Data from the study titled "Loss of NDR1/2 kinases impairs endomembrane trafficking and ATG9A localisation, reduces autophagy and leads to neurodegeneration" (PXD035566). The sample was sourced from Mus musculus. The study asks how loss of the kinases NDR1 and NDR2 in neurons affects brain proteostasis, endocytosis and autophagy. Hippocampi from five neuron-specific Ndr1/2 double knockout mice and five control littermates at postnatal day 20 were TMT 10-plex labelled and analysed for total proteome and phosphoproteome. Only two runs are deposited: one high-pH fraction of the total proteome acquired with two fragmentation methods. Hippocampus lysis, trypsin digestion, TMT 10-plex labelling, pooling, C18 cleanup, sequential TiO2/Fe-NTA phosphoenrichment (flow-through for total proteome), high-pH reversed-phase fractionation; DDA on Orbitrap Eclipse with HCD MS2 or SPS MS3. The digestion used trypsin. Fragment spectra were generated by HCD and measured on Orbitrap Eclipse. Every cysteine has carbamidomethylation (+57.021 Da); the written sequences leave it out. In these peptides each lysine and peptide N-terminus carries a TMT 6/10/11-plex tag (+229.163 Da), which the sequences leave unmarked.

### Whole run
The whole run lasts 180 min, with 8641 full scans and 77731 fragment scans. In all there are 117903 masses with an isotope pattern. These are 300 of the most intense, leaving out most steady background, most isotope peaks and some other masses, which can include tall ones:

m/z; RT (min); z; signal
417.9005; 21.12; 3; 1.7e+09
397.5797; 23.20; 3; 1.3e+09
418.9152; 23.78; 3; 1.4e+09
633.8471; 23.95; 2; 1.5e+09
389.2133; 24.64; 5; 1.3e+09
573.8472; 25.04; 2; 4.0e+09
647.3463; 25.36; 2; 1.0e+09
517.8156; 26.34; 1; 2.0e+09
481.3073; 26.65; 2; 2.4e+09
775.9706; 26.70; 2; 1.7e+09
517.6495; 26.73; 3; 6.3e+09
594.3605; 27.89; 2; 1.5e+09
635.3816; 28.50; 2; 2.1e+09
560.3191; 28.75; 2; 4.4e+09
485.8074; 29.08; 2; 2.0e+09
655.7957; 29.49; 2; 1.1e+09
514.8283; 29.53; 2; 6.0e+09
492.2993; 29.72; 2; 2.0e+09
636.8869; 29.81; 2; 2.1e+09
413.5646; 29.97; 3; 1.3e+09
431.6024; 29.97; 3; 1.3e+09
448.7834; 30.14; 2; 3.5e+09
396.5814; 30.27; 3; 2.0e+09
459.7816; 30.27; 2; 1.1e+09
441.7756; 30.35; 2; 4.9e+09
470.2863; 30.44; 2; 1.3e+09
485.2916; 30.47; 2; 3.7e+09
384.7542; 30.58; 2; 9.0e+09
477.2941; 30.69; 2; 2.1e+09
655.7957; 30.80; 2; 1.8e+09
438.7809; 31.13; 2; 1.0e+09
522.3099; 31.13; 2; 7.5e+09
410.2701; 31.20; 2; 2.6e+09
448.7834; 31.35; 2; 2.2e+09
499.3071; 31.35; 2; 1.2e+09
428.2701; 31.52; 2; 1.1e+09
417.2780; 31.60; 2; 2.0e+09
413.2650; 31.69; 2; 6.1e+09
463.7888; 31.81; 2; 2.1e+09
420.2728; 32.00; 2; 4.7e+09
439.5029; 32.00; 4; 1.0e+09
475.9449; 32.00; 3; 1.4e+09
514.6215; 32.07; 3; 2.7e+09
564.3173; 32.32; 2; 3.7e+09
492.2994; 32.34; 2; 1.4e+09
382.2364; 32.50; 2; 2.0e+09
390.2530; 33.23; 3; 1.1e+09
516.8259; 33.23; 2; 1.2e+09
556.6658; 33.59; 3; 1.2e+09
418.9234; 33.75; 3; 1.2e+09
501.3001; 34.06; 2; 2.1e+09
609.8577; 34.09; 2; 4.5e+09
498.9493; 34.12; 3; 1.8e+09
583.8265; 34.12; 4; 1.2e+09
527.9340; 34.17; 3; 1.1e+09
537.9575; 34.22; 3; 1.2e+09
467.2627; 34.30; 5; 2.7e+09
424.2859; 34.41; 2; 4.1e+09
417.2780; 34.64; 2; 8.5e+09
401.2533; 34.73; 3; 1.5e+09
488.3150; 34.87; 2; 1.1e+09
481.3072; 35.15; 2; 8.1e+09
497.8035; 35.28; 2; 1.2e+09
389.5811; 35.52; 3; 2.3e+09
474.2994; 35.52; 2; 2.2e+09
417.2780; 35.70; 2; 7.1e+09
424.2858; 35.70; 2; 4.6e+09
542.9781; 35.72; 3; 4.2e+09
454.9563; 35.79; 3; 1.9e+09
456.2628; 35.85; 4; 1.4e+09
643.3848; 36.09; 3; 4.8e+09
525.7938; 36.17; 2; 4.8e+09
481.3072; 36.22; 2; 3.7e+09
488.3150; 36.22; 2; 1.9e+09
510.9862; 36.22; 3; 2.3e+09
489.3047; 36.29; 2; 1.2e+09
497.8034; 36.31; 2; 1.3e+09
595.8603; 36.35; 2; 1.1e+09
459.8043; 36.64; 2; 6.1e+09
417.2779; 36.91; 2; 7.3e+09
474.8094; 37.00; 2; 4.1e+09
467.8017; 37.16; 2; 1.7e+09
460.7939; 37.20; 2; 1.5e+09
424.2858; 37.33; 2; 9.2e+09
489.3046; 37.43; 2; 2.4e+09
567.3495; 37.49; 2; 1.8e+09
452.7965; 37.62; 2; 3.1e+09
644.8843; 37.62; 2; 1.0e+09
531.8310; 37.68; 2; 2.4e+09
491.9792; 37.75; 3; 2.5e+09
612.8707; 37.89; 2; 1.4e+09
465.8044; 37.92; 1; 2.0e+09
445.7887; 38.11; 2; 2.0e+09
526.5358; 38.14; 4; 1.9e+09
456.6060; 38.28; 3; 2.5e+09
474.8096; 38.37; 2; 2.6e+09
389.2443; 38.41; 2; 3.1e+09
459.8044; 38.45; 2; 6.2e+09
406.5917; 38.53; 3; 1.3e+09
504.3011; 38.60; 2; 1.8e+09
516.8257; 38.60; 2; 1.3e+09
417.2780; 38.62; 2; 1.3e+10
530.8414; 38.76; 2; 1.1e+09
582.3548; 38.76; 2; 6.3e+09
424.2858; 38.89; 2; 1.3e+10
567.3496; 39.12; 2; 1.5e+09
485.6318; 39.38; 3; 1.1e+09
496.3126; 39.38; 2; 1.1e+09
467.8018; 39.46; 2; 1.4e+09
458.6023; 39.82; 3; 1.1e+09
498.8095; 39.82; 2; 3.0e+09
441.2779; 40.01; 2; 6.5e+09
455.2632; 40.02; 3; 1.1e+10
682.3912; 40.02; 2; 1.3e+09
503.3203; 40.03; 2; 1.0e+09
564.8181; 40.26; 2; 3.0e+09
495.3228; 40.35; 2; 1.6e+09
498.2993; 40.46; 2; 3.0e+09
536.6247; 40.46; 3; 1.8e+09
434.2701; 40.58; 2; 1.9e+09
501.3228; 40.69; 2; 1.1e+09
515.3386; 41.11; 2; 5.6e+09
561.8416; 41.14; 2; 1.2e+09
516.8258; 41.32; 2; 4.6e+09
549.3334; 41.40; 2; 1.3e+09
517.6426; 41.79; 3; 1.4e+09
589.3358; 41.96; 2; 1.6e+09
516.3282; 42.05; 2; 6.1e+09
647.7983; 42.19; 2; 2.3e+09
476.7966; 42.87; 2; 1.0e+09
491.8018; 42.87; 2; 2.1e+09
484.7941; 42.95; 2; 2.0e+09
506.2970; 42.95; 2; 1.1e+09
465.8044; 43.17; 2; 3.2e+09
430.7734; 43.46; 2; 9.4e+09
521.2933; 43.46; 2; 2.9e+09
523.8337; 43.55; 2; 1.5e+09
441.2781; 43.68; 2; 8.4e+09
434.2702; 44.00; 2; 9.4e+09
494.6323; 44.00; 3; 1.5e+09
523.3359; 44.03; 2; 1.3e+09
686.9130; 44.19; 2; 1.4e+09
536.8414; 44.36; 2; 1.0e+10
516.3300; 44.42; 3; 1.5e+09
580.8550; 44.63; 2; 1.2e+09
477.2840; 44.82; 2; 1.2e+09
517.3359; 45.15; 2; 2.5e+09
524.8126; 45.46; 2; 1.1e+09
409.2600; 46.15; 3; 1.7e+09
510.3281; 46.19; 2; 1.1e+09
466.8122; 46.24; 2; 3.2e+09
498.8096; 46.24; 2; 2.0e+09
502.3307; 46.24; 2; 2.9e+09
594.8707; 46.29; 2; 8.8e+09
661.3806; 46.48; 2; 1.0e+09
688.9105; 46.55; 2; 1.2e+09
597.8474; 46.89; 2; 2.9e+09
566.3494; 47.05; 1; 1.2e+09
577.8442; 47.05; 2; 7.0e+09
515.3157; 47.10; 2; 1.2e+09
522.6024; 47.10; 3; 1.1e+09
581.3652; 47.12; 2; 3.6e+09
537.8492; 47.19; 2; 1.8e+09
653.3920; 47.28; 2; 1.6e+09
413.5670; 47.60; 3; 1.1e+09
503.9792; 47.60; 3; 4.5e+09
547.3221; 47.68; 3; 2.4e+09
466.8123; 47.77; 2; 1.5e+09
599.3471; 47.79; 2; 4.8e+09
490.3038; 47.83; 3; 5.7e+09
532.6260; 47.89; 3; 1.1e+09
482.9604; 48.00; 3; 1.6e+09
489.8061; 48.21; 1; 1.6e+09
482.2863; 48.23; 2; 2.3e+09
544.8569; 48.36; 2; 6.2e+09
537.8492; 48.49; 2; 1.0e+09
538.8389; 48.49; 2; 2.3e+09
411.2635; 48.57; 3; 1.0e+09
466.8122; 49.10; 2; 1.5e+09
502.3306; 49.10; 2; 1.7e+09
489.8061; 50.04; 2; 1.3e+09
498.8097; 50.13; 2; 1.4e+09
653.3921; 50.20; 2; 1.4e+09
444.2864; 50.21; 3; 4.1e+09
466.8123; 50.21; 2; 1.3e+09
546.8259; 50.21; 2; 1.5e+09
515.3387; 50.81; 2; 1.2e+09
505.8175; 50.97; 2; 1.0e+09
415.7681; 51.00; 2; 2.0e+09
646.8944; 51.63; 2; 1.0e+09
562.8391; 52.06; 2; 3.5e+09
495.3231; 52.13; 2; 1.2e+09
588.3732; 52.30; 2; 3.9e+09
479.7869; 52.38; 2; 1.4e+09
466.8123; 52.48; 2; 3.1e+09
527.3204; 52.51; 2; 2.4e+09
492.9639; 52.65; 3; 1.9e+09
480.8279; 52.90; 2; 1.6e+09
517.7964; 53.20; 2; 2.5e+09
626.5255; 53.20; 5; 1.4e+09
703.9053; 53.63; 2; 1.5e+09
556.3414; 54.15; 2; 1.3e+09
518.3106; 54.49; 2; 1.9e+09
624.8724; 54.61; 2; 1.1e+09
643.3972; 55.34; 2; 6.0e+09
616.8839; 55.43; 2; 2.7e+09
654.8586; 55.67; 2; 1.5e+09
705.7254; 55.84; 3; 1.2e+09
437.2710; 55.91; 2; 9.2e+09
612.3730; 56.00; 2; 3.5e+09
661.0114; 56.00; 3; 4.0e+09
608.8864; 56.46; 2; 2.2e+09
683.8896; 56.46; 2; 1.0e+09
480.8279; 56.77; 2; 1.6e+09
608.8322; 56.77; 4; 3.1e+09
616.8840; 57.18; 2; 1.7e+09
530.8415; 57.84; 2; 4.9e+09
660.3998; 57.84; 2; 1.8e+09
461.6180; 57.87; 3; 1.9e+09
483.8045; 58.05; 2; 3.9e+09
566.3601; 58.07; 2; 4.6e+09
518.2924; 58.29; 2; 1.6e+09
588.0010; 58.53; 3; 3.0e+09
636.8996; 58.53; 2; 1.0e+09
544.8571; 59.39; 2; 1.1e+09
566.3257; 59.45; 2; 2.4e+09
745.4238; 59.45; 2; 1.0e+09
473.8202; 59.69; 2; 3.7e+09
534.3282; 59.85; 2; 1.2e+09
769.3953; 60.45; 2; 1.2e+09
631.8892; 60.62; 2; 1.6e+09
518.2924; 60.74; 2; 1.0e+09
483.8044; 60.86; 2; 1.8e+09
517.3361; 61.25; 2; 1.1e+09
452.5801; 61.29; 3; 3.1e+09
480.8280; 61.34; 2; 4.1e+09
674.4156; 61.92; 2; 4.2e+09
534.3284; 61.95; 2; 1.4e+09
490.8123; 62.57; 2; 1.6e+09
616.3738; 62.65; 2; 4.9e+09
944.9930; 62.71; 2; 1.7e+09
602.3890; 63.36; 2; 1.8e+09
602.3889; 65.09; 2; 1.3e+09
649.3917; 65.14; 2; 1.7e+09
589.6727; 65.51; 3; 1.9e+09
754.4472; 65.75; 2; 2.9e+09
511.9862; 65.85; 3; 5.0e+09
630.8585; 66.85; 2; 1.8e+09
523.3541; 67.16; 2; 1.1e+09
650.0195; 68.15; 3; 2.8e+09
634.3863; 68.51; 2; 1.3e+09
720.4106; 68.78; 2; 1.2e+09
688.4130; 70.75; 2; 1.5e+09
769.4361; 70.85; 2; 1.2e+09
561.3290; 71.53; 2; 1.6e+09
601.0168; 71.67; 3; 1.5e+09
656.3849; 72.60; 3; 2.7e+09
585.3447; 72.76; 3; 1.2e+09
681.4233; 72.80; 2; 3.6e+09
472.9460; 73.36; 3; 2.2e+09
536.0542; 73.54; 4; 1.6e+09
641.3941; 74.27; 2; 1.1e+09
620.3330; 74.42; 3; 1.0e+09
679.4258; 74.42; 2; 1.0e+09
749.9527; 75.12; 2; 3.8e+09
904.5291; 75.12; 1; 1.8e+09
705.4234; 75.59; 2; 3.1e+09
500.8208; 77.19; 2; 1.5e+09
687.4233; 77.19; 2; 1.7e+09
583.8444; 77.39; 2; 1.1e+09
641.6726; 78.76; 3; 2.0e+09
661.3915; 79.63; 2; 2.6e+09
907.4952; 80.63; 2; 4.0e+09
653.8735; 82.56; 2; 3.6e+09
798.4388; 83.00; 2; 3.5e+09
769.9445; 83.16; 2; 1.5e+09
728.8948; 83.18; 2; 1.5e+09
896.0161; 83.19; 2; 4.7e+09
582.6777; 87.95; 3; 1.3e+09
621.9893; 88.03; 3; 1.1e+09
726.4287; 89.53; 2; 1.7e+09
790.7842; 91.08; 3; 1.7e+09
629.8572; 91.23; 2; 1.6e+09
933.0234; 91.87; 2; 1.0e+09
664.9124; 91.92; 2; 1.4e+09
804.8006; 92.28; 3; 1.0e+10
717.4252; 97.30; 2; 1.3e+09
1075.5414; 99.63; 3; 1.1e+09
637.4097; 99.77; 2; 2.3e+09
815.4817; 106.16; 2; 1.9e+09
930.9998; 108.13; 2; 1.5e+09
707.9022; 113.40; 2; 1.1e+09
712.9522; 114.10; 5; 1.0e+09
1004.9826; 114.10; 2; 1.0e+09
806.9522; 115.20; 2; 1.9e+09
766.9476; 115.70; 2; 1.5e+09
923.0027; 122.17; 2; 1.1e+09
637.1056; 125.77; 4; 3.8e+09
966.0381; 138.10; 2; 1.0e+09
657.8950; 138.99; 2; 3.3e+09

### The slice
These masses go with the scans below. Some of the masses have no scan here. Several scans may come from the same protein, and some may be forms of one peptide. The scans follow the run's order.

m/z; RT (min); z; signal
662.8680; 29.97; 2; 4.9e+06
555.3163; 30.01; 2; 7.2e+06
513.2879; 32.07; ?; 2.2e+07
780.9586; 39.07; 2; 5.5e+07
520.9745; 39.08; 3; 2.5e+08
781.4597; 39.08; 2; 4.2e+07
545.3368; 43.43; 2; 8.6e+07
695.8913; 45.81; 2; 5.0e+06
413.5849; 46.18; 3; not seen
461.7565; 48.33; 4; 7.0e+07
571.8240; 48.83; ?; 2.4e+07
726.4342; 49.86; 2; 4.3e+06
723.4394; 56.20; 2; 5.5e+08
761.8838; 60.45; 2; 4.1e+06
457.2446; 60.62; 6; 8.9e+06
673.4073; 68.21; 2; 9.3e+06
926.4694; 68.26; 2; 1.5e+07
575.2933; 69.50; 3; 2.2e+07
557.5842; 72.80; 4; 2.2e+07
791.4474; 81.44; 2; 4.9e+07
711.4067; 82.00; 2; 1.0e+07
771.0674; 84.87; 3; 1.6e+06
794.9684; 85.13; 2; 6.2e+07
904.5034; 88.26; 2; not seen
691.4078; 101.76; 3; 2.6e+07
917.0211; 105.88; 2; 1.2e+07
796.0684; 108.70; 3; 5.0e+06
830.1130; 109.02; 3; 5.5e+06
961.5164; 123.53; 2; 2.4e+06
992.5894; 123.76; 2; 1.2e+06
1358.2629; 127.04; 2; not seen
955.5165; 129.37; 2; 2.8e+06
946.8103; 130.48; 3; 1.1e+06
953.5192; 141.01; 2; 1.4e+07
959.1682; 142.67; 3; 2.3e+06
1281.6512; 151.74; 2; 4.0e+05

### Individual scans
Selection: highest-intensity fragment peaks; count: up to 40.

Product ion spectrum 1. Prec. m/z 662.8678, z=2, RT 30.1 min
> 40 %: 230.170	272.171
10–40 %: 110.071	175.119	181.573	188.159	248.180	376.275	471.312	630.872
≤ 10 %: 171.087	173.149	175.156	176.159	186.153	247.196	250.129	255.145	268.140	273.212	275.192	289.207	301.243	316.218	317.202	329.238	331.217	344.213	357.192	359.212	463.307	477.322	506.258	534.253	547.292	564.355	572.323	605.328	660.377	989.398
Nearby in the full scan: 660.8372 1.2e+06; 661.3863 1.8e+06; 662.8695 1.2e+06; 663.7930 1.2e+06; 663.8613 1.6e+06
Match: SGCVQTSK, 0.90
Source protein: Inactive rhomboid protein 1 (Rhbdf1, Q6PIX5)
Peak assignments: 376.275 [y1], 463.307 [y2], 564.355 [y3], 317.202 [b1], 534.253 [b3], 289.207 [a1], 506.258 [a3], 230.170 [tag ion]

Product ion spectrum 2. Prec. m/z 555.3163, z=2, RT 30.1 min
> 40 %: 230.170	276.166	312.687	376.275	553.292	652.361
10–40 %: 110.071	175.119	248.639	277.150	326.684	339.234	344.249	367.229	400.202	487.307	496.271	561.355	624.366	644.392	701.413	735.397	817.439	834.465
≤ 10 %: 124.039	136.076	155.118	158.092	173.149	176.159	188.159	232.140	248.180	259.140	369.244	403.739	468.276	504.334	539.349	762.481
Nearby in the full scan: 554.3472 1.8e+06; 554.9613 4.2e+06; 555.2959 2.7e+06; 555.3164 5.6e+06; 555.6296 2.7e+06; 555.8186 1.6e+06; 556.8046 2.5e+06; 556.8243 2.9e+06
Match: RLGYDTR, 0.85
Source protein: ATP-dependent 6-phosphofructokinase, muscle type (Pfkm, P47857)
Peak assignments: 175.119 [y1], 276.166 [y2], 834.465 [b5], 158.092 [y1-NH3], 259.140 [y2-NH3], 539.349 [b3-NH3], 817.439 [b5-NH3], 136.076 [imm Y], 230.170 [tag ion]

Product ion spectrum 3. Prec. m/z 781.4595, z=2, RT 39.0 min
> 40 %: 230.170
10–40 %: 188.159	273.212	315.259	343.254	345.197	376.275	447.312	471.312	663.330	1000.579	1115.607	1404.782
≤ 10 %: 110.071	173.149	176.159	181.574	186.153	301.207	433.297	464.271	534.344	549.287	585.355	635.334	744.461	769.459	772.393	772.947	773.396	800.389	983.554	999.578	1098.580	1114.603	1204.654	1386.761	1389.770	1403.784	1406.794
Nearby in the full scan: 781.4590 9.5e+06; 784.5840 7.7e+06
Match: LQGTRVDDAK as its M+1 isotope, 0.99
Source protein: Succinate--CoA ligase [ADP-forming] subunit beta, mitochondrial (Sucla2, Q9Z2I9)
Peak assignments: 376.275 [y1], 447.312 [y2], 343.254 [b1], 471.312 [b2], 999.578 [b7], 1114.603 [b8], 315.259 [a1], 230.170 [tag ion], 1000.579 [b7 iso1], 1115.607 [b8 iso1]

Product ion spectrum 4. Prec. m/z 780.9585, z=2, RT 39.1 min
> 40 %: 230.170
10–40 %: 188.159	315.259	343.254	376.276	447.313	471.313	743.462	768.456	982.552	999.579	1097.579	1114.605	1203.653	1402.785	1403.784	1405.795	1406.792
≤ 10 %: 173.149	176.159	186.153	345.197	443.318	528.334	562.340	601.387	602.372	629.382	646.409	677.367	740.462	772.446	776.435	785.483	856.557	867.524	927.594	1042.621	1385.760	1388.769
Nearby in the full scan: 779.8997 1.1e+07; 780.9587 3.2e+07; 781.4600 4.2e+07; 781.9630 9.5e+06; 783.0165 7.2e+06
Match: LQGTRVDDAK, 0.99
Source protein: Succinate--CoA ligase [ADP-forming] subunit beta, mitochondrial (Sucla2, Q9Z2I9)
Peak assignments: 376.276 [y1], 447.313 [y2], 562.340 [y3], 677.367 [y4], 776.435 [y5], 343.254 [b1], 471.313 [b2], 528.334 [b3], 629.382 [b4], 785.483 [b5], 999.579 [b7], 1114.605 [b8], 768.456 [b5-NH3], 867.524 [b6-NH3], 982.552 [b7-NH3], 1097.579 [b8-NH3], 315.259 [a1], 443.318 [a2], 601.387 [a4], 772.446 [precursor-NH3 2+], 230.170 [tag ion]

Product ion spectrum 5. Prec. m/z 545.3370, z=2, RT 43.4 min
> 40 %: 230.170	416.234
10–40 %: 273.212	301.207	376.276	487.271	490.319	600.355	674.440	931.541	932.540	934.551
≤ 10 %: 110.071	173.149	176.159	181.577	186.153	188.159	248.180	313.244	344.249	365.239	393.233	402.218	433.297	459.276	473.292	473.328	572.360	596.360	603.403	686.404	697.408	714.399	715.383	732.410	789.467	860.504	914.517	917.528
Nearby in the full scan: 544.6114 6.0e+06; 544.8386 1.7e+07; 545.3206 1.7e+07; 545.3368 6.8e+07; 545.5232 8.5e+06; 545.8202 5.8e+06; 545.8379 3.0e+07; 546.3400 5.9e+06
Match: ADAAVGK, 0.95
Source protein: Chromatin accessibility complex protein 1 (Chrac1, Q9JKP8)
Peak assignments: 376.276 [y1], 433.297 [y2], 603.403 [y4], 674.440 [y5], 789.467 [y6], 301.207 [b1], 416.234 [b2], 487.271 [b3], 714.399 [b6], 273.212 [a1], 459.276 [a3], 686.404 [a6], 230.170 [tag ion]

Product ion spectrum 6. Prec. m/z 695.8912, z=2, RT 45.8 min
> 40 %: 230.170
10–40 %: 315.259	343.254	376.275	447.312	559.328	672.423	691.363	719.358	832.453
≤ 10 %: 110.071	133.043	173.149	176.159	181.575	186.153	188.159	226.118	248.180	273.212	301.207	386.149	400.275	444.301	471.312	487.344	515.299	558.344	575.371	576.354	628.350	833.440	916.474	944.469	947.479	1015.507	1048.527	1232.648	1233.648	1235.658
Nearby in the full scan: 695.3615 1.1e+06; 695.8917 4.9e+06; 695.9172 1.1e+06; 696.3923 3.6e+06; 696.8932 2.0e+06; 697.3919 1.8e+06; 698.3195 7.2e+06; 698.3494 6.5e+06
Match: LTDCPQAK, 0.99
Source protein: Inactive tyrosine-protein kinase PEAK1 (Peak1, Q69Z38)
Peak assignments: 376.275 [y1], 447.312 [y2], 575.371 [y3], 672.423 [y4], 832.453 [y5], 947.479 [y6], 1048.527 [y7], 343.254 [b1], 444.301 [b2], 559.328 [b3], 719.358 [b4], 944.469 [b6], 1015.507 [b7], 558.344 [y3-NH3], 315.259 [a1], 691.363 [a4], 916.474 [a6], 226.118 [int PQ], 386.149 [int CPQ], 133.043 [imm C(cam)], 230.170 [tag ion]

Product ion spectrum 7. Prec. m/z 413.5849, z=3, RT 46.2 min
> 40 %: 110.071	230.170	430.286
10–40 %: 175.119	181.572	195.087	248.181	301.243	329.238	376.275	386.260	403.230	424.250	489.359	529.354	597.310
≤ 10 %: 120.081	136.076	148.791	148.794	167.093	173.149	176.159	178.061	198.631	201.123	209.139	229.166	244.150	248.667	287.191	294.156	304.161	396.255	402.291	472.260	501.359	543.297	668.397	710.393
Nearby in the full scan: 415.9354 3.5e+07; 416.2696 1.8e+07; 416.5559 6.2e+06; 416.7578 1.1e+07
Match: VTVLGHVQ(deam)R, 0.99
Source protein: ATP-dependent 6-phosphofructokinase, muscle type (Pfkm, P47857) (or a close relative)
Peak assignments: 175.119 [y1], 304.161 [y2], 403.230 [y3], 597.310 [y5], 710.393 [y6], 329.238 [b1], 430.286 [b2], 529.354 [b3], 301.243 [a1], 402.291 [a2], 501.359 [a3], 167.093 [int GH-CO], 195.087 [int GH], 201.123 [int TV], 294.156 [int GHV], 110.071 [imm H], 230.170 [tag ion]

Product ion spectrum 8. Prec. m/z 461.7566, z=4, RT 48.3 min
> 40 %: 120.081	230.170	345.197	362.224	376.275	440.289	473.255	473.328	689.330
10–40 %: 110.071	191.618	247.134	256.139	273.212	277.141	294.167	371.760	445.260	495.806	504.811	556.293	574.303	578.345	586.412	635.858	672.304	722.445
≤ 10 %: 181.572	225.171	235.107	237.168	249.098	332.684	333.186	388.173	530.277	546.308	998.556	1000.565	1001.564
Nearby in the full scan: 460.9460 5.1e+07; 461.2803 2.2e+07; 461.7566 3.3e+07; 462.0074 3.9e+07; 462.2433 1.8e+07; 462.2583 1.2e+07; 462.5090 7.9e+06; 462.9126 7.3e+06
Match: DQTDFEHRIPK, 0.99
Source protein: ATP-dependent 6-phosphofructokinase, muscle type (Pfkm, P47857)
Peak assignments: 376.275 [y1], 473.328 [y2], 237.168 [y2 2+], 586.412 [y3], 371.760 [y4 2+], 440.289 [y5 2+], 504.811 [y6 2+], 578.345 [y7 2+], 635.858 [y8 2+], 345.197 [b1], 473.255 [b2], 574.303 [b3], 689.330 [b4], 495.806 [y6-H2O 2+], 556.293 [b3-H2O], 672.304 [b4-NH3], 445.260 [a2], 546.308 [a3], 294.167 [int HR], 110.071 [imm H], 120.081 [imm F], 230.170 [tag ion]

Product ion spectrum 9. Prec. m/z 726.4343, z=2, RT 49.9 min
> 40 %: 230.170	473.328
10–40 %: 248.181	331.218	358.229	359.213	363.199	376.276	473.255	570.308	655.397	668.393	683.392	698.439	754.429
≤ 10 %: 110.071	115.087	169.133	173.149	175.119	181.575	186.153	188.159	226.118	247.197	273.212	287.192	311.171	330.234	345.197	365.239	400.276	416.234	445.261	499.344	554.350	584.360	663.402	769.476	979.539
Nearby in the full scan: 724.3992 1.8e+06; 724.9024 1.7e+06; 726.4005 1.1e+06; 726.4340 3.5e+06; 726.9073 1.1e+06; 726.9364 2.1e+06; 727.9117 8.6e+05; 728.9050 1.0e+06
Match: EGGPLAPQPK, 0.99
Source protein: Inactive rhomboid protein 1 (Rhbdf1, Q6PIX5)
Peak assignments: 376.276 [y1], 473.328 [y2], 698.439 [y4], 769.476 [y5], 359.213 [b1], 416.234 [b2], 473.255 [b3], 570.308 [b4], 683.392 [b5], 754.429 [b6], 979.539 [b8], 584.360 [y3-NH3], 331.218 [a1], 445.261 [a3], 655.397 [a5], 226.118 [int PQ], 230.170 [tag ion]

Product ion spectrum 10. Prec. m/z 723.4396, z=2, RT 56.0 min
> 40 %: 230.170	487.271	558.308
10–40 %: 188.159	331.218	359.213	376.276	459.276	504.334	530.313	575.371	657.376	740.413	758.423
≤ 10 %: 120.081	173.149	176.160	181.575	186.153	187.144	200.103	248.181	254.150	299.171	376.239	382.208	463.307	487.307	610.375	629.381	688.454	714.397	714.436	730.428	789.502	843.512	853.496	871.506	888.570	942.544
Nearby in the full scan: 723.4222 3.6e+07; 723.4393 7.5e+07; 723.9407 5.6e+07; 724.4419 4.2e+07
Match: EQAVTLAQK, 0.99
Source protein: Succinate--CoA ligase [ADP-forming] subunit beta, mitochondrial (Sucla2, Q9Z2I9)
Peak assignments: 376.276 [y1], 504.334 [y2], 575.371 [y3], 688.454 [y4], 789.502 [y5], 888.570 [y6], 359.213 [b1], 487.271 [b2], 558.308 [b3], 657.376 [b4], 758.423 [b5], 871.506 [b6], 942.544 [b7], 487.307 [y2-NH3], 740.413 [b5-H2O], 853.496 [b6-H2O], 331.218 [a1], 459.276 [a2], 530.313 [a3], 629.381 [a4], 730.428 [a5], 843.512 [a6], 714.436 [precursor-H2O 2+], 200.103 [int QA], 299.171 [int QAV], 230.170 [tag ion]

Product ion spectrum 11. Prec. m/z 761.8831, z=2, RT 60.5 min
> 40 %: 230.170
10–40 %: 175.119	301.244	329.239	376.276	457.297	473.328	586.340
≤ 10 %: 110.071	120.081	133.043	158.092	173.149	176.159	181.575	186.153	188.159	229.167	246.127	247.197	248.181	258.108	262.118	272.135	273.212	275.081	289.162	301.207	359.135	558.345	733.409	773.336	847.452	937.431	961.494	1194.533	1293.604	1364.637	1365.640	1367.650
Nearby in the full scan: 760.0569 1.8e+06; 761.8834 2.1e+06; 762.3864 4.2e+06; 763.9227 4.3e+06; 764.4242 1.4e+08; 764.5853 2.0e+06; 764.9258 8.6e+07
Match: VQEFNNCLNR, 0.99
Source protein: Inactive tyrosine-protein kinase PEAK1 (Peak1, Q69Z38)
Peak assignments: 175.119 [y1], 289.162 [y2], 937.431 [y7], 1194.533 [y9], 329.239 [b1], 457.297 [b2], 586.340 [b3], 733.409 [b4], 847.452 [b5], 961.494 [b6], 158.092 [y1-NH3], 272.135 [y2-NH3], 773.336 [y6-NH3], 301.244 [a1], 558.345 [a3], 120.081 [imm F], 133.043 [imm C(cam)], 230.170 [tag ion]

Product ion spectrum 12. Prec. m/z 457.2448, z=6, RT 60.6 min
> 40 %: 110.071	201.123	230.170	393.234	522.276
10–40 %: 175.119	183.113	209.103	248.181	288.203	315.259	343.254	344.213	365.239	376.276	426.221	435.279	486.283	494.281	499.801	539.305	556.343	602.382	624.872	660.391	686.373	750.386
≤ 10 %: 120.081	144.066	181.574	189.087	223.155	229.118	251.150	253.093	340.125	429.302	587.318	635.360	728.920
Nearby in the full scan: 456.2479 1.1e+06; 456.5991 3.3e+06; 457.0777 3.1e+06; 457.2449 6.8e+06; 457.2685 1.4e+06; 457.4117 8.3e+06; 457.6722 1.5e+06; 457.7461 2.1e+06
Match: YEIDLDTSDHAHLEHISRK as its M+1 isotope, 0.99
Source protein: ATP-dependent 6-phosphofructokinase, muscle type (Pfkm, P47857)
Peak assignments: 376.276 [y1], 435.279 [y5 2+], 499.801 [y6 2+], 556.343 [y7 2+], 624.872 [y8 2+], 660.391 [y9 2+], 728.920 [y10 2+], 486.283 [y10 3+], 587.318 [y13 3+], 393.234 [b1], 522.276 [b2], 635.360 [b3], 750.386 [b4], 602.382 [y3-NH3], 365.239 [a1], 494.281 [a2], 183.113 [int IS-H2O], 189.087 [int TS], 201.123 [int IS], 209.103 [int HA], 223.155 [int HL-CO], 229.118 [int ID], 251.150 [int HL], 253.093 [int DH], 340.125 [int SDH], 110.071 [imm H], 230.170 [tag ion]

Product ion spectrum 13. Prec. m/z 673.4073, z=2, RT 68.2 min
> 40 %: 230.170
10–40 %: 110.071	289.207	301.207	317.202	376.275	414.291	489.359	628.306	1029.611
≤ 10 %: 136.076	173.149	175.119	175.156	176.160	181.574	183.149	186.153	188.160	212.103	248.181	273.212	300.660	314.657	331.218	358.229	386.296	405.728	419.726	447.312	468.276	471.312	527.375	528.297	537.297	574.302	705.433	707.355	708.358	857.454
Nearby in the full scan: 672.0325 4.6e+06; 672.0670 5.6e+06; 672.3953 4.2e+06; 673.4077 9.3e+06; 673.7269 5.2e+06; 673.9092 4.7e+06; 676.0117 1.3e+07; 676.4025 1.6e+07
Match: SPNLSEIK, 0.99
Source protein: Inactive tyrosine-protein kinase PEAK1 (Peak1, Q69Z38)
Peak assignments: 376.275 [y1], 489.359 [y2], 705.433 [y4], 1029.611 [y7], 317.202 [b1], 528.297 [b3], 857.454 [b6], 289.207 [a1], 230.170 [tag ion]

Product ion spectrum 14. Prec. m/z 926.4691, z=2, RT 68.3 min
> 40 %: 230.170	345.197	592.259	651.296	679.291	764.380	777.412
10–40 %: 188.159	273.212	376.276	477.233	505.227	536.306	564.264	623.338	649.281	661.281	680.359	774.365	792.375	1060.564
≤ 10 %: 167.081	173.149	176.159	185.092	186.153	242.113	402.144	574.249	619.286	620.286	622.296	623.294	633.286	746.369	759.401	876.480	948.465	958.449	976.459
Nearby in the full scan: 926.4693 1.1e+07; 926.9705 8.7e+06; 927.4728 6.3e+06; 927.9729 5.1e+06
Match: DCSSIPSVPGSCK, 0.99
Source protein: Ephrin type-B receptor 2 (Ephb2, P54763)
Peak assignments: 376.276 [y1], 536.306 [y2], 623.338 [y3], 680.359 [y4], 777.412 [y5], 876.480 [y6], 1060.564 [y8], 345.197 [b1], 505.227 [b2], 592.259 [b3], 679.291 [b4], 792.375 [b5], 976.459 [b7], 759.401 [y5-H2O], 574.249 [b3-H2O], 661.281 [b4-H2O], 774.365 [b5-H2O], 958.449 [b7-H2O], 477.233 [a2], 564.264 [a3], 651.296 [a4], 764.380 [a5], 948.465 [a7], 167.081 [int PS-H2O], 185.092 [int PS], 242.113 [int PGS], 402.144 [int PGSC], 230.170 [tag ion]

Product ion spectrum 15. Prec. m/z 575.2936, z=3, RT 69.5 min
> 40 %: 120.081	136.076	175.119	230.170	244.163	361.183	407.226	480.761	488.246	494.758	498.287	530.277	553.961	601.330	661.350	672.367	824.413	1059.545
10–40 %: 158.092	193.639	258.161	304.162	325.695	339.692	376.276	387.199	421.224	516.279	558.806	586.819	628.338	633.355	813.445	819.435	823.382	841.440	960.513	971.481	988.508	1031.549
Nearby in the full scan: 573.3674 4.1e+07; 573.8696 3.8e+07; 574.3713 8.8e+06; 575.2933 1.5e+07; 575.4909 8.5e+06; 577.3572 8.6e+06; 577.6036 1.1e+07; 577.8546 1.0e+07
Match: REYYFAITM(ox)ER, 0.99
Source protein: Succinate--CoA ligase [ADP-forming] subunit beta, mitochondrial (Sucla2, Q9Z2I9)
Peak assignments: 175.119 [y1], 304.162 [y2], 193.639 [b1 2+], 258.161 [b2 2+], 339.692 [b3 2+], 841.440 [b4], 421.224 [b4 2+], 988.508 [b5], 494.758 [b5 2+], 1059.545 [b6], 530.277 [b6 2+], 586.819 [b7 2+], 158.092 [y1-NH3], 387.199 [y3-CH4SO], 488.246 [y4-CH4SO], 601.330 [y5-CH4SO], 672.367 [y6-CH4SO], 819.435 [y7-CH4SO], 498.287 [b2-NH3], 661.350 [b3-NH3], 824.413 [b4-NH3], 971.481 [b5-NH3], 628.338 [b8-H2O 2+], 813.445 [a4], 960.513 [a5], 1031.549 [a6], 553.961 [precursor-CH4SO 3+], 120.081 [imm F], 136.076 [imm Y], 230.170 [tag ion]

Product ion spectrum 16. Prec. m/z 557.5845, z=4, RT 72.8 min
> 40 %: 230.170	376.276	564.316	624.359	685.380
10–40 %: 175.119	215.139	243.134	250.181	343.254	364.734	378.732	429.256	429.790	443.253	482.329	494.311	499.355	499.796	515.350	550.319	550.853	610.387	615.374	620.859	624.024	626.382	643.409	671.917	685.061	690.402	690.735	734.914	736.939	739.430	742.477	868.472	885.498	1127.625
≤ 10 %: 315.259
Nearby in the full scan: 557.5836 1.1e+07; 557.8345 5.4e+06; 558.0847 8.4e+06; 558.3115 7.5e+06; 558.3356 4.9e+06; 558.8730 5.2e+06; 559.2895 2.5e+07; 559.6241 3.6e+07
Match: IRQEEIEIEVVQRK, 0.99
Source protein: Flotillin-2 (Flot2, Q60634)
Peak assignments: 376.276 [y1], 429.790 [y5 2+], 494.311 [y6 2+], 550.853 [y7 2+], 615.374 [y8 2+], 671.917 [y9 2+], 343.254 [b1], 499.355 [b2], 250.181 [b2 2+], 378.732 [b4 2+], 885.498 [b5], 443.253 [b5 2+], 499.796 [b6 2+], 1127.625 [b7], 564.316 [b7 2+], 620.859 [b8 2+], 685.380 [b9 2+], 734.914 [b10 2+], 515.350 [y2-NH3], 643.409 [y3-NH3], 742.477 [y4-NH3], 482.329 [b2-NH3], 610.387 [b3-NH3], 739.430 [b4-NH3], 868.472 [b5-NH3], 315.259 [a1], 215.139 [int EI-CO], 243.134 [int EI], 230.170 [tag ion]

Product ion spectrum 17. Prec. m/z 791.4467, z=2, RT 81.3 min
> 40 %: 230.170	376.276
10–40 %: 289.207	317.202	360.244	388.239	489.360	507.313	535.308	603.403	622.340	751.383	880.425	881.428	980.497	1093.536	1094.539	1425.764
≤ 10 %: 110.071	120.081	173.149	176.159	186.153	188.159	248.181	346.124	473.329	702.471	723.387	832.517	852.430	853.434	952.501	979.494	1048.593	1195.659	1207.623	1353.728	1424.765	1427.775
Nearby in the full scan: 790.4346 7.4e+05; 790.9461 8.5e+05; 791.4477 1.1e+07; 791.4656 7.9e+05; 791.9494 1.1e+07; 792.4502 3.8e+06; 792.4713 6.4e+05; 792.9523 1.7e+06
Match: SAFSEEVNIK, 0.99
Source protein: Flotillin-2 (Flot2, Q60634)
Peak assignments: 376.276 [y1], 489.360 [y2], 603.403 [y3], 702.471 [y4], 317.202 [b1], 388.239 [b2], 535.308 [b3], 622.340 [b4], 751.383 [b5], 880.425 [b6], 979.494 [b7], 1093.536 [b8], 289.207 [a1], 360.244 [a2], 507.313 [a3], 723.387 [a5], 852.430 [a6], 346.124 [int SEE], 120.081 [imm F], 230.170 [tag ion], 853.434 [a6 iso1]

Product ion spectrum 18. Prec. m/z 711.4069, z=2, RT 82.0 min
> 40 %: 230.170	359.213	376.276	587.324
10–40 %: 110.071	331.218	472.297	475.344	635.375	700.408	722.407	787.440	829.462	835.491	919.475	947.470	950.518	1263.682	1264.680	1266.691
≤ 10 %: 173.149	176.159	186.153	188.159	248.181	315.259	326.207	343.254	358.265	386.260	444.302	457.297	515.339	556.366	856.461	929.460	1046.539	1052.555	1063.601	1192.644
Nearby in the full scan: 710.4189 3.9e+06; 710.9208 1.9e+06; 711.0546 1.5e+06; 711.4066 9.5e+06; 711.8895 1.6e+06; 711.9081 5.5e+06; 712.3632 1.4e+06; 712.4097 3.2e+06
Match: EIDISCVK, 0.99
Source protein: Ephrin type-B receptor 2 (Ephb2, P54763)
Peak assignments: 376.276 [y1], 475.344 [y2], 635.375 [y3], 722.407 [y4], 835.491 [y5], 950.518 [y6], 1063.601 [y7], 359.213 [b1], 472.297 [b2], 587.324 [b3], 700.408 [b4], 787.440 [b5], 947.470 [b6], 1046.539 [b7], 358.265 [y1-H2O], 929.460 [b6-H2O], 331.218 [a1], 444.302 [a2], 919.475 [a6], 230.170 [tag ion]

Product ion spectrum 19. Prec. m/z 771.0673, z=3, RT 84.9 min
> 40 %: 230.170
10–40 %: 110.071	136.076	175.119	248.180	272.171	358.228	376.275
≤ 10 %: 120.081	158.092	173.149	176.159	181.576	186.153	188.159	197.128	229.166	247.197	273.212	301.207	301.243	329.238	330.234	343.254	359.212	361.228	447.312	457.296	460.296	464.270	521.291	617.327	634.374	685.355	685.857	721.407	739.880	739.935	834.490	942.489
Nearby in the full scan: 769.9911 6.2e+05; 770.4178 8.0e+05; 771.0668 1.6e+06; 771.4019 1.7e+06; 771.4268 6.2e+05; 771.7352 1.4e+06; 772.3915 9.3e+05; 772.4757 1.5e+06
Match: no peptide assigned

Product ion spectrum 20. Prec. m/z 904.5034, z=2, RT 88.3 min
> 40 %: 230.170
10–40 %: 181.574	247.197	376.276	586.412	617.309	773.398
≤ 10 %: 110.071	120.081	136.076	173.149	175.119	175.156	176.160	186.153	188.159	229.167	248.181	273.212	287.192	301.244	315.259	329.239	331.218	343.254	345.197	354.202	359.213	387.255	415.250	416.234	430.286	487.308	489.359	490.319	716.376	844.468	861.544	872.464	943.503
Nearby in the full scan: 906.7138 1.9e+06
Match: GQSDVGVAVFENK, 0.99
Source protein: Kelch-like protein 9 (Klhl9, Q6ZPT1) (or a close relative)
Peak assignments: 376.276 [y1], 490.319 [y2], 287.192 [b1], 415.250 [b2], 617.309 [b4], 716.376 [b5], 773.398 [b6], 872.464 [b7], 943.503 [b8], 387.255 [a2], 844.468 [a7], 120.081 [imm F], 230.170 [tag ion]

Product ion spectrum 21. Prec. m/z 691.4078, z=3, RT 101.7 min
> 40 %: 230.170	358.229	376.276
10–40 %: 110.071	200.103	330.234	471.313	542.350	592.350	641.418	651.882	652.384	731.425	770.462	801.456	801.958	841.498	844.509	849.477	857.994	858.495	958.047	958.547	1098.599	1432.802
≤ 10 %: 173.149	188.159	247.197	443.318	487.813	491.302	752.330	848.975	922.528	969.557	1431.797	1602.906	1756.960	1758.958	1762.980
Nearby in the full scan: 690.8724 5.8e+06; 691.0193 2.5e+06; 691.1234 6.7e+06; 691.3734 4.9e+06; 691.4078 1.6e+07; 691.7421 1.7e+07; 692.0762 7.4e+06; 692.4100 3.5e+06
Match: QIAVEAQEILRTDK, 0.99
Source protein: Flotillin-2 (Flot2, Q60634)
Peak assignments: 376.276 [y1], 491.302 [y2], 592.350 [y3], 487.813 [y6 2+], 651.882 [y9 2+], 1431.797 [y10], 801.456 [y12 2+], 857.994 [y13 2+], 358.229 [b1], 471.313 [b2], 542.350 [b3], 641.418 [b4], 770.462 [b5], 841.498 [b6], 969.557 [b7], 1098.599 [b8], 848.975 [b13 2+], 731.425 [y4-NH3], 844.509 [y5-NH3], 849.477 [y13-NH3 2+], 330.234 [a1], 443.318 [a2], 200.103 [int AQ], 230.170 [tag ion], 652.384 [y9 2+ iso1], 801.958 [y12 2+ iso1], 1432.802 [y10 iso1]

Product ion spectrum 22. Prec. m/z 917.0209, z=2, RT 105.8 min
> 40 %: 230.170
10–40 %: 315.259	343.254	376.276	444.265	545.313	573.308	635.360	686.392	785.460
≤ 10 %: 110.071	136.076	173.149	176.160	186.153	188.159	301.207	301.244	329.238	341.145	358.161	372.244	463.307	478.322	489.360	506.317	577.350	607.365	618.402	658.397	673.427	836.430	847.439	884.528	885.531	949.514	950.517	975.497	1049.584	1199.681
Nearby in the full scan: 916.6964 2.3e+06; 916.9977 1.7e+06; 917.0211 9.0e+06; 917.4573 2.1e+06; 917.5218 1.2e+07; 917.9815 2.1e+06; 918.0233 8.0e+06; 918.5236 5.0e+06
Match: VDEIVVLSGDNSK, 0.99
Source protein: Flotillin-2 (Flot2, Q60634)
Peak assignments: 376.276 [y1], 463.307 [y2], 577.350 [y3], 836.430 [y6], 949.514 [y7], 329.238 [b1], 444.265 [b2], 573.308 [b3], 686.392 [b4], 785.460 [b5], 884.528 [b6], 301.244 [a1], 545.313 [a3], 658.397 [a4], 358.161 [int DEI], 230.170 [tag ion], 950.517 [y7 iso1]

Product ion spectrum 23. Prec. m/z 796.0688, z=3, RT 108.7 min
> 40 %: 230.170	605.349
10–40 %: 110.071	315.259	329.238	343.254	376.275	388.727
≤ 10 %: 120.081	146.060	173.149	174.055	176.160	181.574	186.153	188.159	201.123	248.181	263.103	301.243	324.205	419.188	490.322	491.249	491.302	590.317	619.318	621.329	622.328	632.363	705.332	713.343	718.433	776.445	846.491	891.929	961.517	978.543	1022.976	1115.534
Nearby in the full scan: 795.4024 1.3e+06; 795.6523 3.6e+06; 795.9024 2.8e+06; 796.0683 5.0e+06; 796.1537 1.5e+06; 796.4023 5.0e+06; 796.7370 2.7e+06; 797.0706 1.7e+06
Match: IFDLQDW(kyn)SQEDERDK, 0.85
Source protein: Succinate--CoA ligase [ADP-forming] subunit beta, mitochondrial (Sucla2, Q9Z2I9)
Peak assignments: 376.275 [y1], 491.302 [y2], 324.205 [y3 2+], 776.445 [y4], 388.727 [y4 2+], 713.343 [y9 2+], 343.254 [b1], 490.322 [b2], 605.349 [b3], 718.433 [b4], 846.491 [b5], 961.517 [b6], 315.259 [a1], 263.103 [int FD], 120.081 [imm F], 230.170 [tag ion]

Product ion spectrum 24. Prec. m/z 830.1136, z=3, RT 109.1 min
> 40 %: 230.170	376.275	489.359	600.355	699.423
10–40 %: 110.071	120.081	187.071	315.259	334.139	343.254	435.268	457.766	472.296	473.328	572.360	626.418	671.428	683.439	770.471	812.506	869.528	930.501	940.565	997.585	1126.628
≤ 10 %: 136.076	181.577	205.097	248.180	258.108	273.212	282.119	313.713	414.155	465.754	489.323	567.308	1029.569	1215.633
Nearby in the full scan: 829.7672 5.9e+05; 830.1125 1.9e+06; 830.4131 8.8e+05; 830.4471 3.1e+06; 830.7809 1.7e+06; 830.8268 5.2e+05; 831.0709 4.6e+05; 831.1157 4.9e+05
Match: IEQVIGAGEFGEVCSGHLK, 0.99
Source protein: Ephrin type-B receptor 2 (Ephb2, P54763)
Peak assignments: 376.275 [y1], 489.359 [y2], 626.418 [y3], 313.713 [y3 2+], 683.439 [y4], 770.471 [y5], 930.501 [y6], 465.754 [y6 2+], 1029.569 [y7], 1215.633 [y9], 343.254 [b1], 472.296 [b2], 600.355 [b3], 699.423 [b4], 812.506 [b5], 869.528 [b6], 940.565 [b7], 997.585 [b8], 1126.628 [b9], 315.259 [a1], 572.360 [a3], 671.428 [a4], 187.071 [int GE], 205.097 [int FG], 258.108 [int EQ], 282.119 [int SGH], 334.139 [int GEF], 110.071 [imm H], 120.081 [imm F], 230.170 [tag ion]

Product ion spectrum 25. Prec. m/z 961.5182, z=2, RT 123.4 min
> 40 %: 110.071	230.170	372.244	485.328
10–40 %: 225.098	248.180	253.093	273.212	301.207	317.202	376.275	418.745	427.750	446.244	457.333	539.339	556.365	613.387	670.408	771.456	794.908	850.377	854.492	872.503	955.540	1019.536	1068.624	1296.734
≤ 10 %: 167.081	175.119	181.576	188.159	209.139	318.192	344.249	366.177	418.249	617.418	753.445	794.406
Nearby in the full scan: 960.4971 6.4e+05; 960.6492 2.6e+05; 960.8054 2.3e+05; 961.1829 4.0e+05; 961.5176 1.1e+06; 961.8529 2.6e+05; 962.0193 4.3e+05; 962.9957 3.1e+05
Match: SEW(ox)SDLLNDLQK, 0.40
Source protein: ATP-dependent 6-phosphofructokinase, muscle type (Pfkm, P47857), if the peptide is right
Peak assignments: 376.275 [y1], 617.418 [y3], 317.202 [b1], 446.244 [b2], 850.377 [b5], 794.406 [y11-H2O 2+], 794.908 [y11-NH3 2+], 418.249 [a2], 230.170 [tag ion]

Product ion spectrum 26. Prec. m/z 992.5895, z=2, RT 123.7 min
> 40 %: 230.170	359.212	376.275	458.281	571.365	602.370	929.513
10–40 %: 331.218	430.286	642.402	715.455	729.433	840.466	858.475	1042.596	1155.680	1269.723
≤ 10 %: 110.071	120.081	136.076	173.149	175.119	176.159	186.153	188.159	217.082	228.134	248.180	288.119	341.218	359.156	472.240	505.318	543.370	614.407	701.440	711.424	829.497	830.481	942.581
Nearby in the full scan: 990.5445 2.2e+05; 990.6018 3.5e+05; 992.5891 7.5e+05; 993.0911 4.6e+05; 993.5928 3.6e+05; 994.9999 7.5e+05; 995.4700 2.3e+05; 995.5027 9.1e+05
Match: EVLASEAILNIPEK, 0.99
Source protein: CWF19-like protein 1 (Cwf19l1, Q8CI33)
Peak assignments: 376.275 [y1], 505.318 [y2], 602.370 [y3], 715.455 [y4], 829.497 [y5], 942.581 [y6], 359.212 [b1], 458.281 [b2], 571.365 [b3], 642.402 [b4], 729.433 [b5], 858.475 [b6], 929.513 [b7], 1042.596 [b8], 1155.680 [b9], 1269.723 [b10], 711.424 [b5-H2O], 840.466 [b6-H2O], 331.218 [a1], 430.286 [a2], 543.370 [a3], 614.407 [a4], 701.440 [a5], 830.481 [a6], 217.082 [int SE], 228.134 [int LN], 288.119 [int ASE], 341.218 [int ILN], 359.156 [int ASEA], 230.170 [tag ion]

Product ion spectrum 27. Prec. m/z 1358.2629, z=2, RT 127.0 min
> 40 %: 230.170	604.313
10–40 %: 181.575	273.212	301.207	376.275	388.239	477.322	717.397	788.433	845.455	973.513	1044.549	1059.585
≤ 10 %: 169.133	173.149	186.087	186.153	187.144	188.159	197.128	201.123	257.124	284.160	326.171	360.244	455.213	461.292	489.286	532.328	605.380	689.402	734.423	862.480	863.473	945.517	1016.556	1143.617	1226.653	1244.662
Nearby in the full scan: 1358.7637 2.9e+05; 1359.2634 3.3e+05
Match: ASTDIAGQAVTISLVPVEEQTK, 0.99
Source protein: Inactive tyrosine-protein kinase PEAK1 (Peak1, Q69Z38)
Peak assignments: 376.275 [y1], 477.322 [y2], 605.380 [y3], 734.423 [y4], 863.473 [y5], 1059.585 [y7], 301.207 [b1], 388.239 [b2], 489.286 [b3], 604.313 [b4], 717.397 [b5], 788.433 [b6], 845.455 [b7], 973.513 [b8], 1044.549 [b9], 1143.617 [b10], 1244.662 [b11], 1226.653 [b11-H2O], 273.212 [a1], 360.244 [a2], 461.292 [a3], 689.402 [a5], 945.517 [a8], 1016.556 [a9], 169.133 [int VP-CO], 186.087 [int GQ], 197.128 [int VP], 201.123 [int VT], 257.124 [int AGQ], 326.171 [int PVE], 455.213 [int PVEE], 230.170 [tag ion]

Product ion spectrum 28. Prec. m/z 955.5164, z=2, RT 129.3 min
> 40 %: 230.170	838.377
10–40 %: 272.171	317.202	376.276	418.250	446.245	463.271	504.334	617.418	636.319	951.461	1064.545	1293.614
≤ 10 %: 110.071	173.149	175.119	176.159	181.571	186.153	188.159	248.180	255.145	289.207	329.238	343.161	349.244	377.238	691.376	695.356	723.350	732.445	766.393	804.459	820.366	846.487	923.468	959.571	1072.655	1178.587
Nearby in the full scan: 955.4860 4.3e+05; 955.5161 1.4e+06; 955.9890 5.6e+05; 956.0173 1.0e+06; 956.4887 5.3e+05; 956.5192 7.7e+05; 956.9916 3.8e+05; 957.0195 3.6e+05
Match: SEW(kyn)SDLLNDLQK, 0.90
Source protein: ATP-dependent 6-phosphofructokinase, muscle type (Pfkm, P47857)
Peak assignments: 376.276 [y1], 504.334 [y2], 617.418 [y3], 732.445 [y4], 846.487 [y5], 959.571 [y6], 1072.655 [y7], 317.202 [b1], 446.245 [b2], 636.319 [b3], 723.350 [b4], 838.377 [b5], 951.461 [b6], 1064.545 [b7], 1178.587 [b8], 1293.614 [b9], 820.366 [b5-H2O], 289.207 [a1], 418.250 [a2], 695.356 [a4], 923.468 [a6], 343.161 [int LND], 230.170 [tag ion]

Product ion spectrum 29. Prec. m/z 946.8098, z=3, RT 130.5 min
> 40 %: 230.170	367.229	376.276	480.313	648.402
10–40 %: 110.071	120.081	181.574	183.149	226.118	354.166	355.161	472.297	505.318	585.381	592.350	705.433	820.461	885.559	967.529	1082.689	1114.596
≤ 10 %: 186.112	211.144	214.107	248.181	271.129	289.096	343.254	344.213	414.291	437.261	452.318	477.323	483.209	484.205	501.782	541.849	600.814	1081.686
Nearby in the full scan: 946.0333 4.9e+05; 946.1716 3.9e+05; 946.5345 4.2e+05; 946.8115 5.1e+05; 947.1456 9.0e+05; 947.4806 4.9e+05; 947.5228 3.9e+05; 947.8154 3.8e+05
Match: HIPAPQEESACQFFFDLSEK, 0.99
Source protein: CWF19-like protein 1 (Cwf19l1, Q8CI33)
Peak assignments: 376.276 [y1], 505.318 [y2], 592.350 [y3], 705.433 [y4], 820.461 [y5], 967.529 [y6], 1114.596 [y7], 367.229 [b1], 480.313 [b2], 648.402 [b4], 437.261 [b6 2+], 501.782 [b7 2+], 344.213 [y4-H2O 2+], 600.814 [b9-H2O 2+], 452.318 [a2], 183.149 [int IP-CO], 211.144 [int IP], 226.118 [int PQ], 289.096 [int CQ], 355.161 [int PQE], 484.205 [int PQEE], 110.071 [imm H], 120.081 [imm F], 230.170 [tag ion]

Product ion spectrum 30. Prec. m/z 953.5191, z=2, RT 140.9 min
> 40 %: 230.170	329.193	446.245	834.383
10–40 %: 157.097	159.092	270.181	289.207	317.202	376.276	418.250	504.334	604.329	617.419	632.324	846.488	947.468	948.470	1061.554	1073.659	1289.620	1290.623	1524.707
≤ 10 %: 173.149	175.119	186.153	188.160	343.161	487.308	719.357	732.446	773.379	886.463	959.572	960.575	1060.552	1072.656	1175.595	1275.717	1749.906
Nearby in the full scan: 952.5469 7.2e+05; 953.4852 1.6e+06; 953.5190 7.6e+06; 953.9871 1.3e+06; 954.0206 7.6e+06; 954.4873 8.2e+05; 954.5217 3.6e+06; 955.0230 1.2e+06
Against scan 28, this peptide measures about 3.99 Da lighter. The peaks in common include scan 28's b2, y1, y2, y3, y4, y5, y6 and y7. Moved by the same mass: scan 28's b3 to 632.324, b4 to 719.357, b5 to 834.383, b6 to 947.468, b7 to 1060.552.
Match: SEWSDLLNDLQK, 0.99
Source protein: ATP-dependent 6-phosphofructokinase, muscle type (Pfkm, P47857)
Peak assignments: 376.276 [y1], 504.334 [y2], 617.419 [y3], 732.446 [y4], 846.488 [y5], 959.572 [y6], 1072.656 [y7], 317.202 [b1], 446.245 [b2], 632.324 [b3], 719.357 [b4], 834.383 [b5], 947.468 [b6], 1060.552 [b7], 1289.620 [b9], 487.308 [y2-NH3], 289.207 [a1], 418.250 [a2], 604.329 [a3], 343.161 [int LND], 159.092 [imm W], 230.170 [tag ion], 948.470 [b6 iso1], 960.575 [y6 iso1]

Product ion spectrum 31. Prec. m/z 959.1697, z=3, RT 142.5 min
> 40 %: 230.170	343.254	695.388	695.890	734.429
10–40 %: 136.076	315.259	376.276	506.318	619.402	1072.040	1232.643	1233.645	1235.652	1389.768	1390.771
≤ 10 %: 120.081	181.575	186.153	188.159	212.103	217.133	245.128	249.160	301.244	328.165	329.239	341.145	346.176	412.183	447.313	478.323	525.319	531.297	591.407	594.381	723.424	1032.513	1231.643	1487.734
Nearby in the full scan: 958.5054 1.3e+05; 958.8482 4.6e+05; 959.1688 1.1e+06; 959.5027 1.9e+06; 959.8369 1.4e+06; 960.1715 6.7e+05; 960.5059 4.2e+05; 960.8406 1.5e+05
Match: IYIDPFTYEDPNEAVREFAK, 0.99
Source protein: Ephrin type-B receptor 2 (Ephb2, P54763) (or a close relative)
Peak assignments: 376.276 [y1], 447.313 [y2], 594.381 [y3], 723.424 [y4], 525.319 [y7 2+], 1389.768 [y10], 695.388 [y10 2+], 343.254 [b1], 506.318 [b2], 619.402 [b3], 734.429 [b4], 315.259 [a1], 478.323 [a2], 591.407 [a3], 212.103 [int PN], 217.133 [int PF-CO], 245.128 [int PF], 328.165 [int PFT-H2O], 341.145 [int PNE], 346.176 [int PFT], 412.183 [int PNEA], 120.081 [imm F], 136.076 [imm Y], 230.170 [tag ion], 695.890 [y10 2+ iso1], 1390.771 [y10 iso1]

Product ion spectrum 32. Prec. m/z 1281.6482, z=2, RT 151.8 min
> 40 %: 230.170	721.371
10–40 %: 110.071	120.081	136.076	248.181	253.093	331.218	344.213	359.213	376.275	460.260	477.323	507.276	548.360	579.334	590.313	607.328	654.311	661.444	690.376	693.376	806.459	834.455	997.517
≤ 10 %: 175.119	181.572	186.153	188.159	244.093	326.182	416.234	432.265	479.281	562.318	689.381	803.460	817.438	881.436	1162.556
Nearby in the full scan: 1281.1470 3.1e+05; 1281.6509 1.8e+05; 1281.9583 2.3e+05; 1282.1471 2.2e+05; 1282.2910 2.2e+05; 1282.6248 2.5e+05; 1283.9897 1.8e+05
Match: ETFNLYYYEADFDLATK as its M+1 isotope, 0.99
Source protein: Ephrin type-B receptor 2 (Ephb2, P54763)
Peak assignments: 376.275 [y1], 477.323 [y2], 548.360 [y3], 661.444 [y4], 359.213 [b1], 460.260 [b2], 607.328 [b3], 721.371 [b4], 834.455 [b5], 997.517 [b6], 331.218 [a1], 432.265 [a2], 579.334 [a3], 693.376 [a4], 806.459 [a5], 120.081 [imm F], 136.076 [imm Y], 230.170 [tag ion]

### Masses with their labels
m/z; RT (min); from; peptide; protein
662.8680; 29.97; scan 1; SGCVQTSK; Rhbdf1
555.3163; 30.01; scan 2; RLGYDTR; Pfkm
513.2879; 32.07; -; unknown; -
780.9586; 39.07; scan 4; LQGTRVDDAK; Sucla2
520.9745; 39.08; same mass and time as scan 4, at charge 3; LQGTRVDDAK; Sucla2
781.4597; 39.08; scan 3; LQGTRVDDAK as its M+1 isotope; Sucla2
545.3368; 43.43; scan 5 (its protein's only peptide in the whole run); ADAAVGK; Chrac1 (rests on one peptide)
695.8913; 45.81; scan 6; LTDCPQAK; Peak1
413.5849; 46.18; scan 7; VTVLGHVQ(deam)R; Pfkm (or a close relative)
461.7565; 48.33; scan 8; DQTDFEHRIPK; Pfkm
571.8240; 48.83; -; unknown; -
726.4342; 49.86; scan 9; EGGPLAPQPK; Rhbdf1
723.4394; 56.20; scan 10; EQAVTLAQK; Sucla2
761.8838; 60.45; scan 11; VQEFNNCLNR; Peak1
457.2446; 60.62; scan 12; YEIDLDTSDHAHLEHISRK as its M+1 isotope; Pfkm
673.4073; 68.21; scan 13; SPNLSEIK; Peak1
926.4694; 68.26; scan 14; DCSSIPSVPGSCK; Ephb2
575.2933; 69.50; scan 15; REYYFAITM(ox)ER; Sucla2
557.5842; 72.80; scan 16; IRQEEIEIEVVQRK; Flot2
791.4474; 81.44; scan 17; SAFSEEVNIK; Flot2
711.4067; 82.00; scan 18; EIDISCVK; Ephb2
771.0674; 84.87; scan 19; unknown; -
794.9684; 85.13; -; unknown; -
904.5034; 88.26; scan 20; GQSDVGVAVFENK; Klhl9 (or a close relative)
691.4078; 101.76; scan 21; QIAVEAQEILRTDK; Flot2
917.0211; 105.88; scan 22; VDEIVVLSGDNSK; Flot2
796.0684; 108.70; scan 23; IFDLQDW(kyn)SQEDERDK; Sucla2
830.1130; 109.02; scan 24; IEQVIGAGEFGEVCSGHLK; Ephb2
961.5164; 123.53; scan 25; SEW(ox)SDLLNDLQK (only a guess); Pfkm, if the peptide is right
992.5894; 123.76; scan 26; EVLASEAILNIPEK; Cwf19l1
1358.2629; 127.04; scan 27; ASTDIAGQAVTISLVPVEEQTK; Peak1
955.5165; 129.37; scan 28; SEW(kyn)SDLLNDLQK; Pfkm
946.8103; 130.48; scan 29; HIPAPQEESACQFFFDLSEK; Cwf19l1
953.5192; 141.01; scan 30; SEWSDLLNDLQK; Pfkm
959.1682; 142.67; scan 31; IYIDPFTYEDPNEAVREFAK; Ephb2 (or a close relative)
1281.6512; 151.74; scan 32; ETFNLYYYEADFDLATK as its M+1 isotope; Ephb2

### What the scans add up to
- Scans 1 and 9: 2 peptides of Inactive rhomboid protein 1 (Rhbdf1, Q6PIX5). These scans cover residues 329-338 and 509-516 of its 856 residues.
- Scans 2, 7, 8, 12, 28 and 30: 5 peptides of ATP-dependent 6-phosphofructokinase, muscle type (Pfkm, P47857). These scans cover residues 130-141, 286-301, 728-738 and 755-773 of its 780 residues. 1 of the peptides could also come from a close relative. Scan 25 may belong here too.
- Scans 3, 4, 10, 15 and 23: 4 peptides of Succinate--CoA ligase [ADP-forming] subunit beta, mitochondrial (Sucla2, Q9Z2I9). These scans cover residues 165-175, 217-225, 288-302 and 408-417 of its 463 residues.
- Scans 6, 11, 13 and 27: 4 peptides of Inactive tyrosine-protein kinase PEAK1 (Peak1, Q69Z38). These scans cover residues 440-461, 584-591, 679-686 and 703-712 of its 1735 residues.
- Scans 14, 18, 24, 31 and 32: 5 peptides of Ephrin type-B receptor 2 (Ephb2, P54763). These scans cover residues 96-125 and 595-641 of its 986 residues. 1 of the peptides could also come from a close relative.
- Scans 16, 17, 21 and 22: 4 peptides of Flotillin-2 (Flot2, Q60634). These scans cover residues 224-233, 252-265, 267-280 and 378-390 of its 428 residues.
- Scans 26 and 29: 2 peptides of CWF19-like protein 1 (Cwf19l1, Q8CI33). These scans cover residues 278-297 and 491-504 of its 537 residues.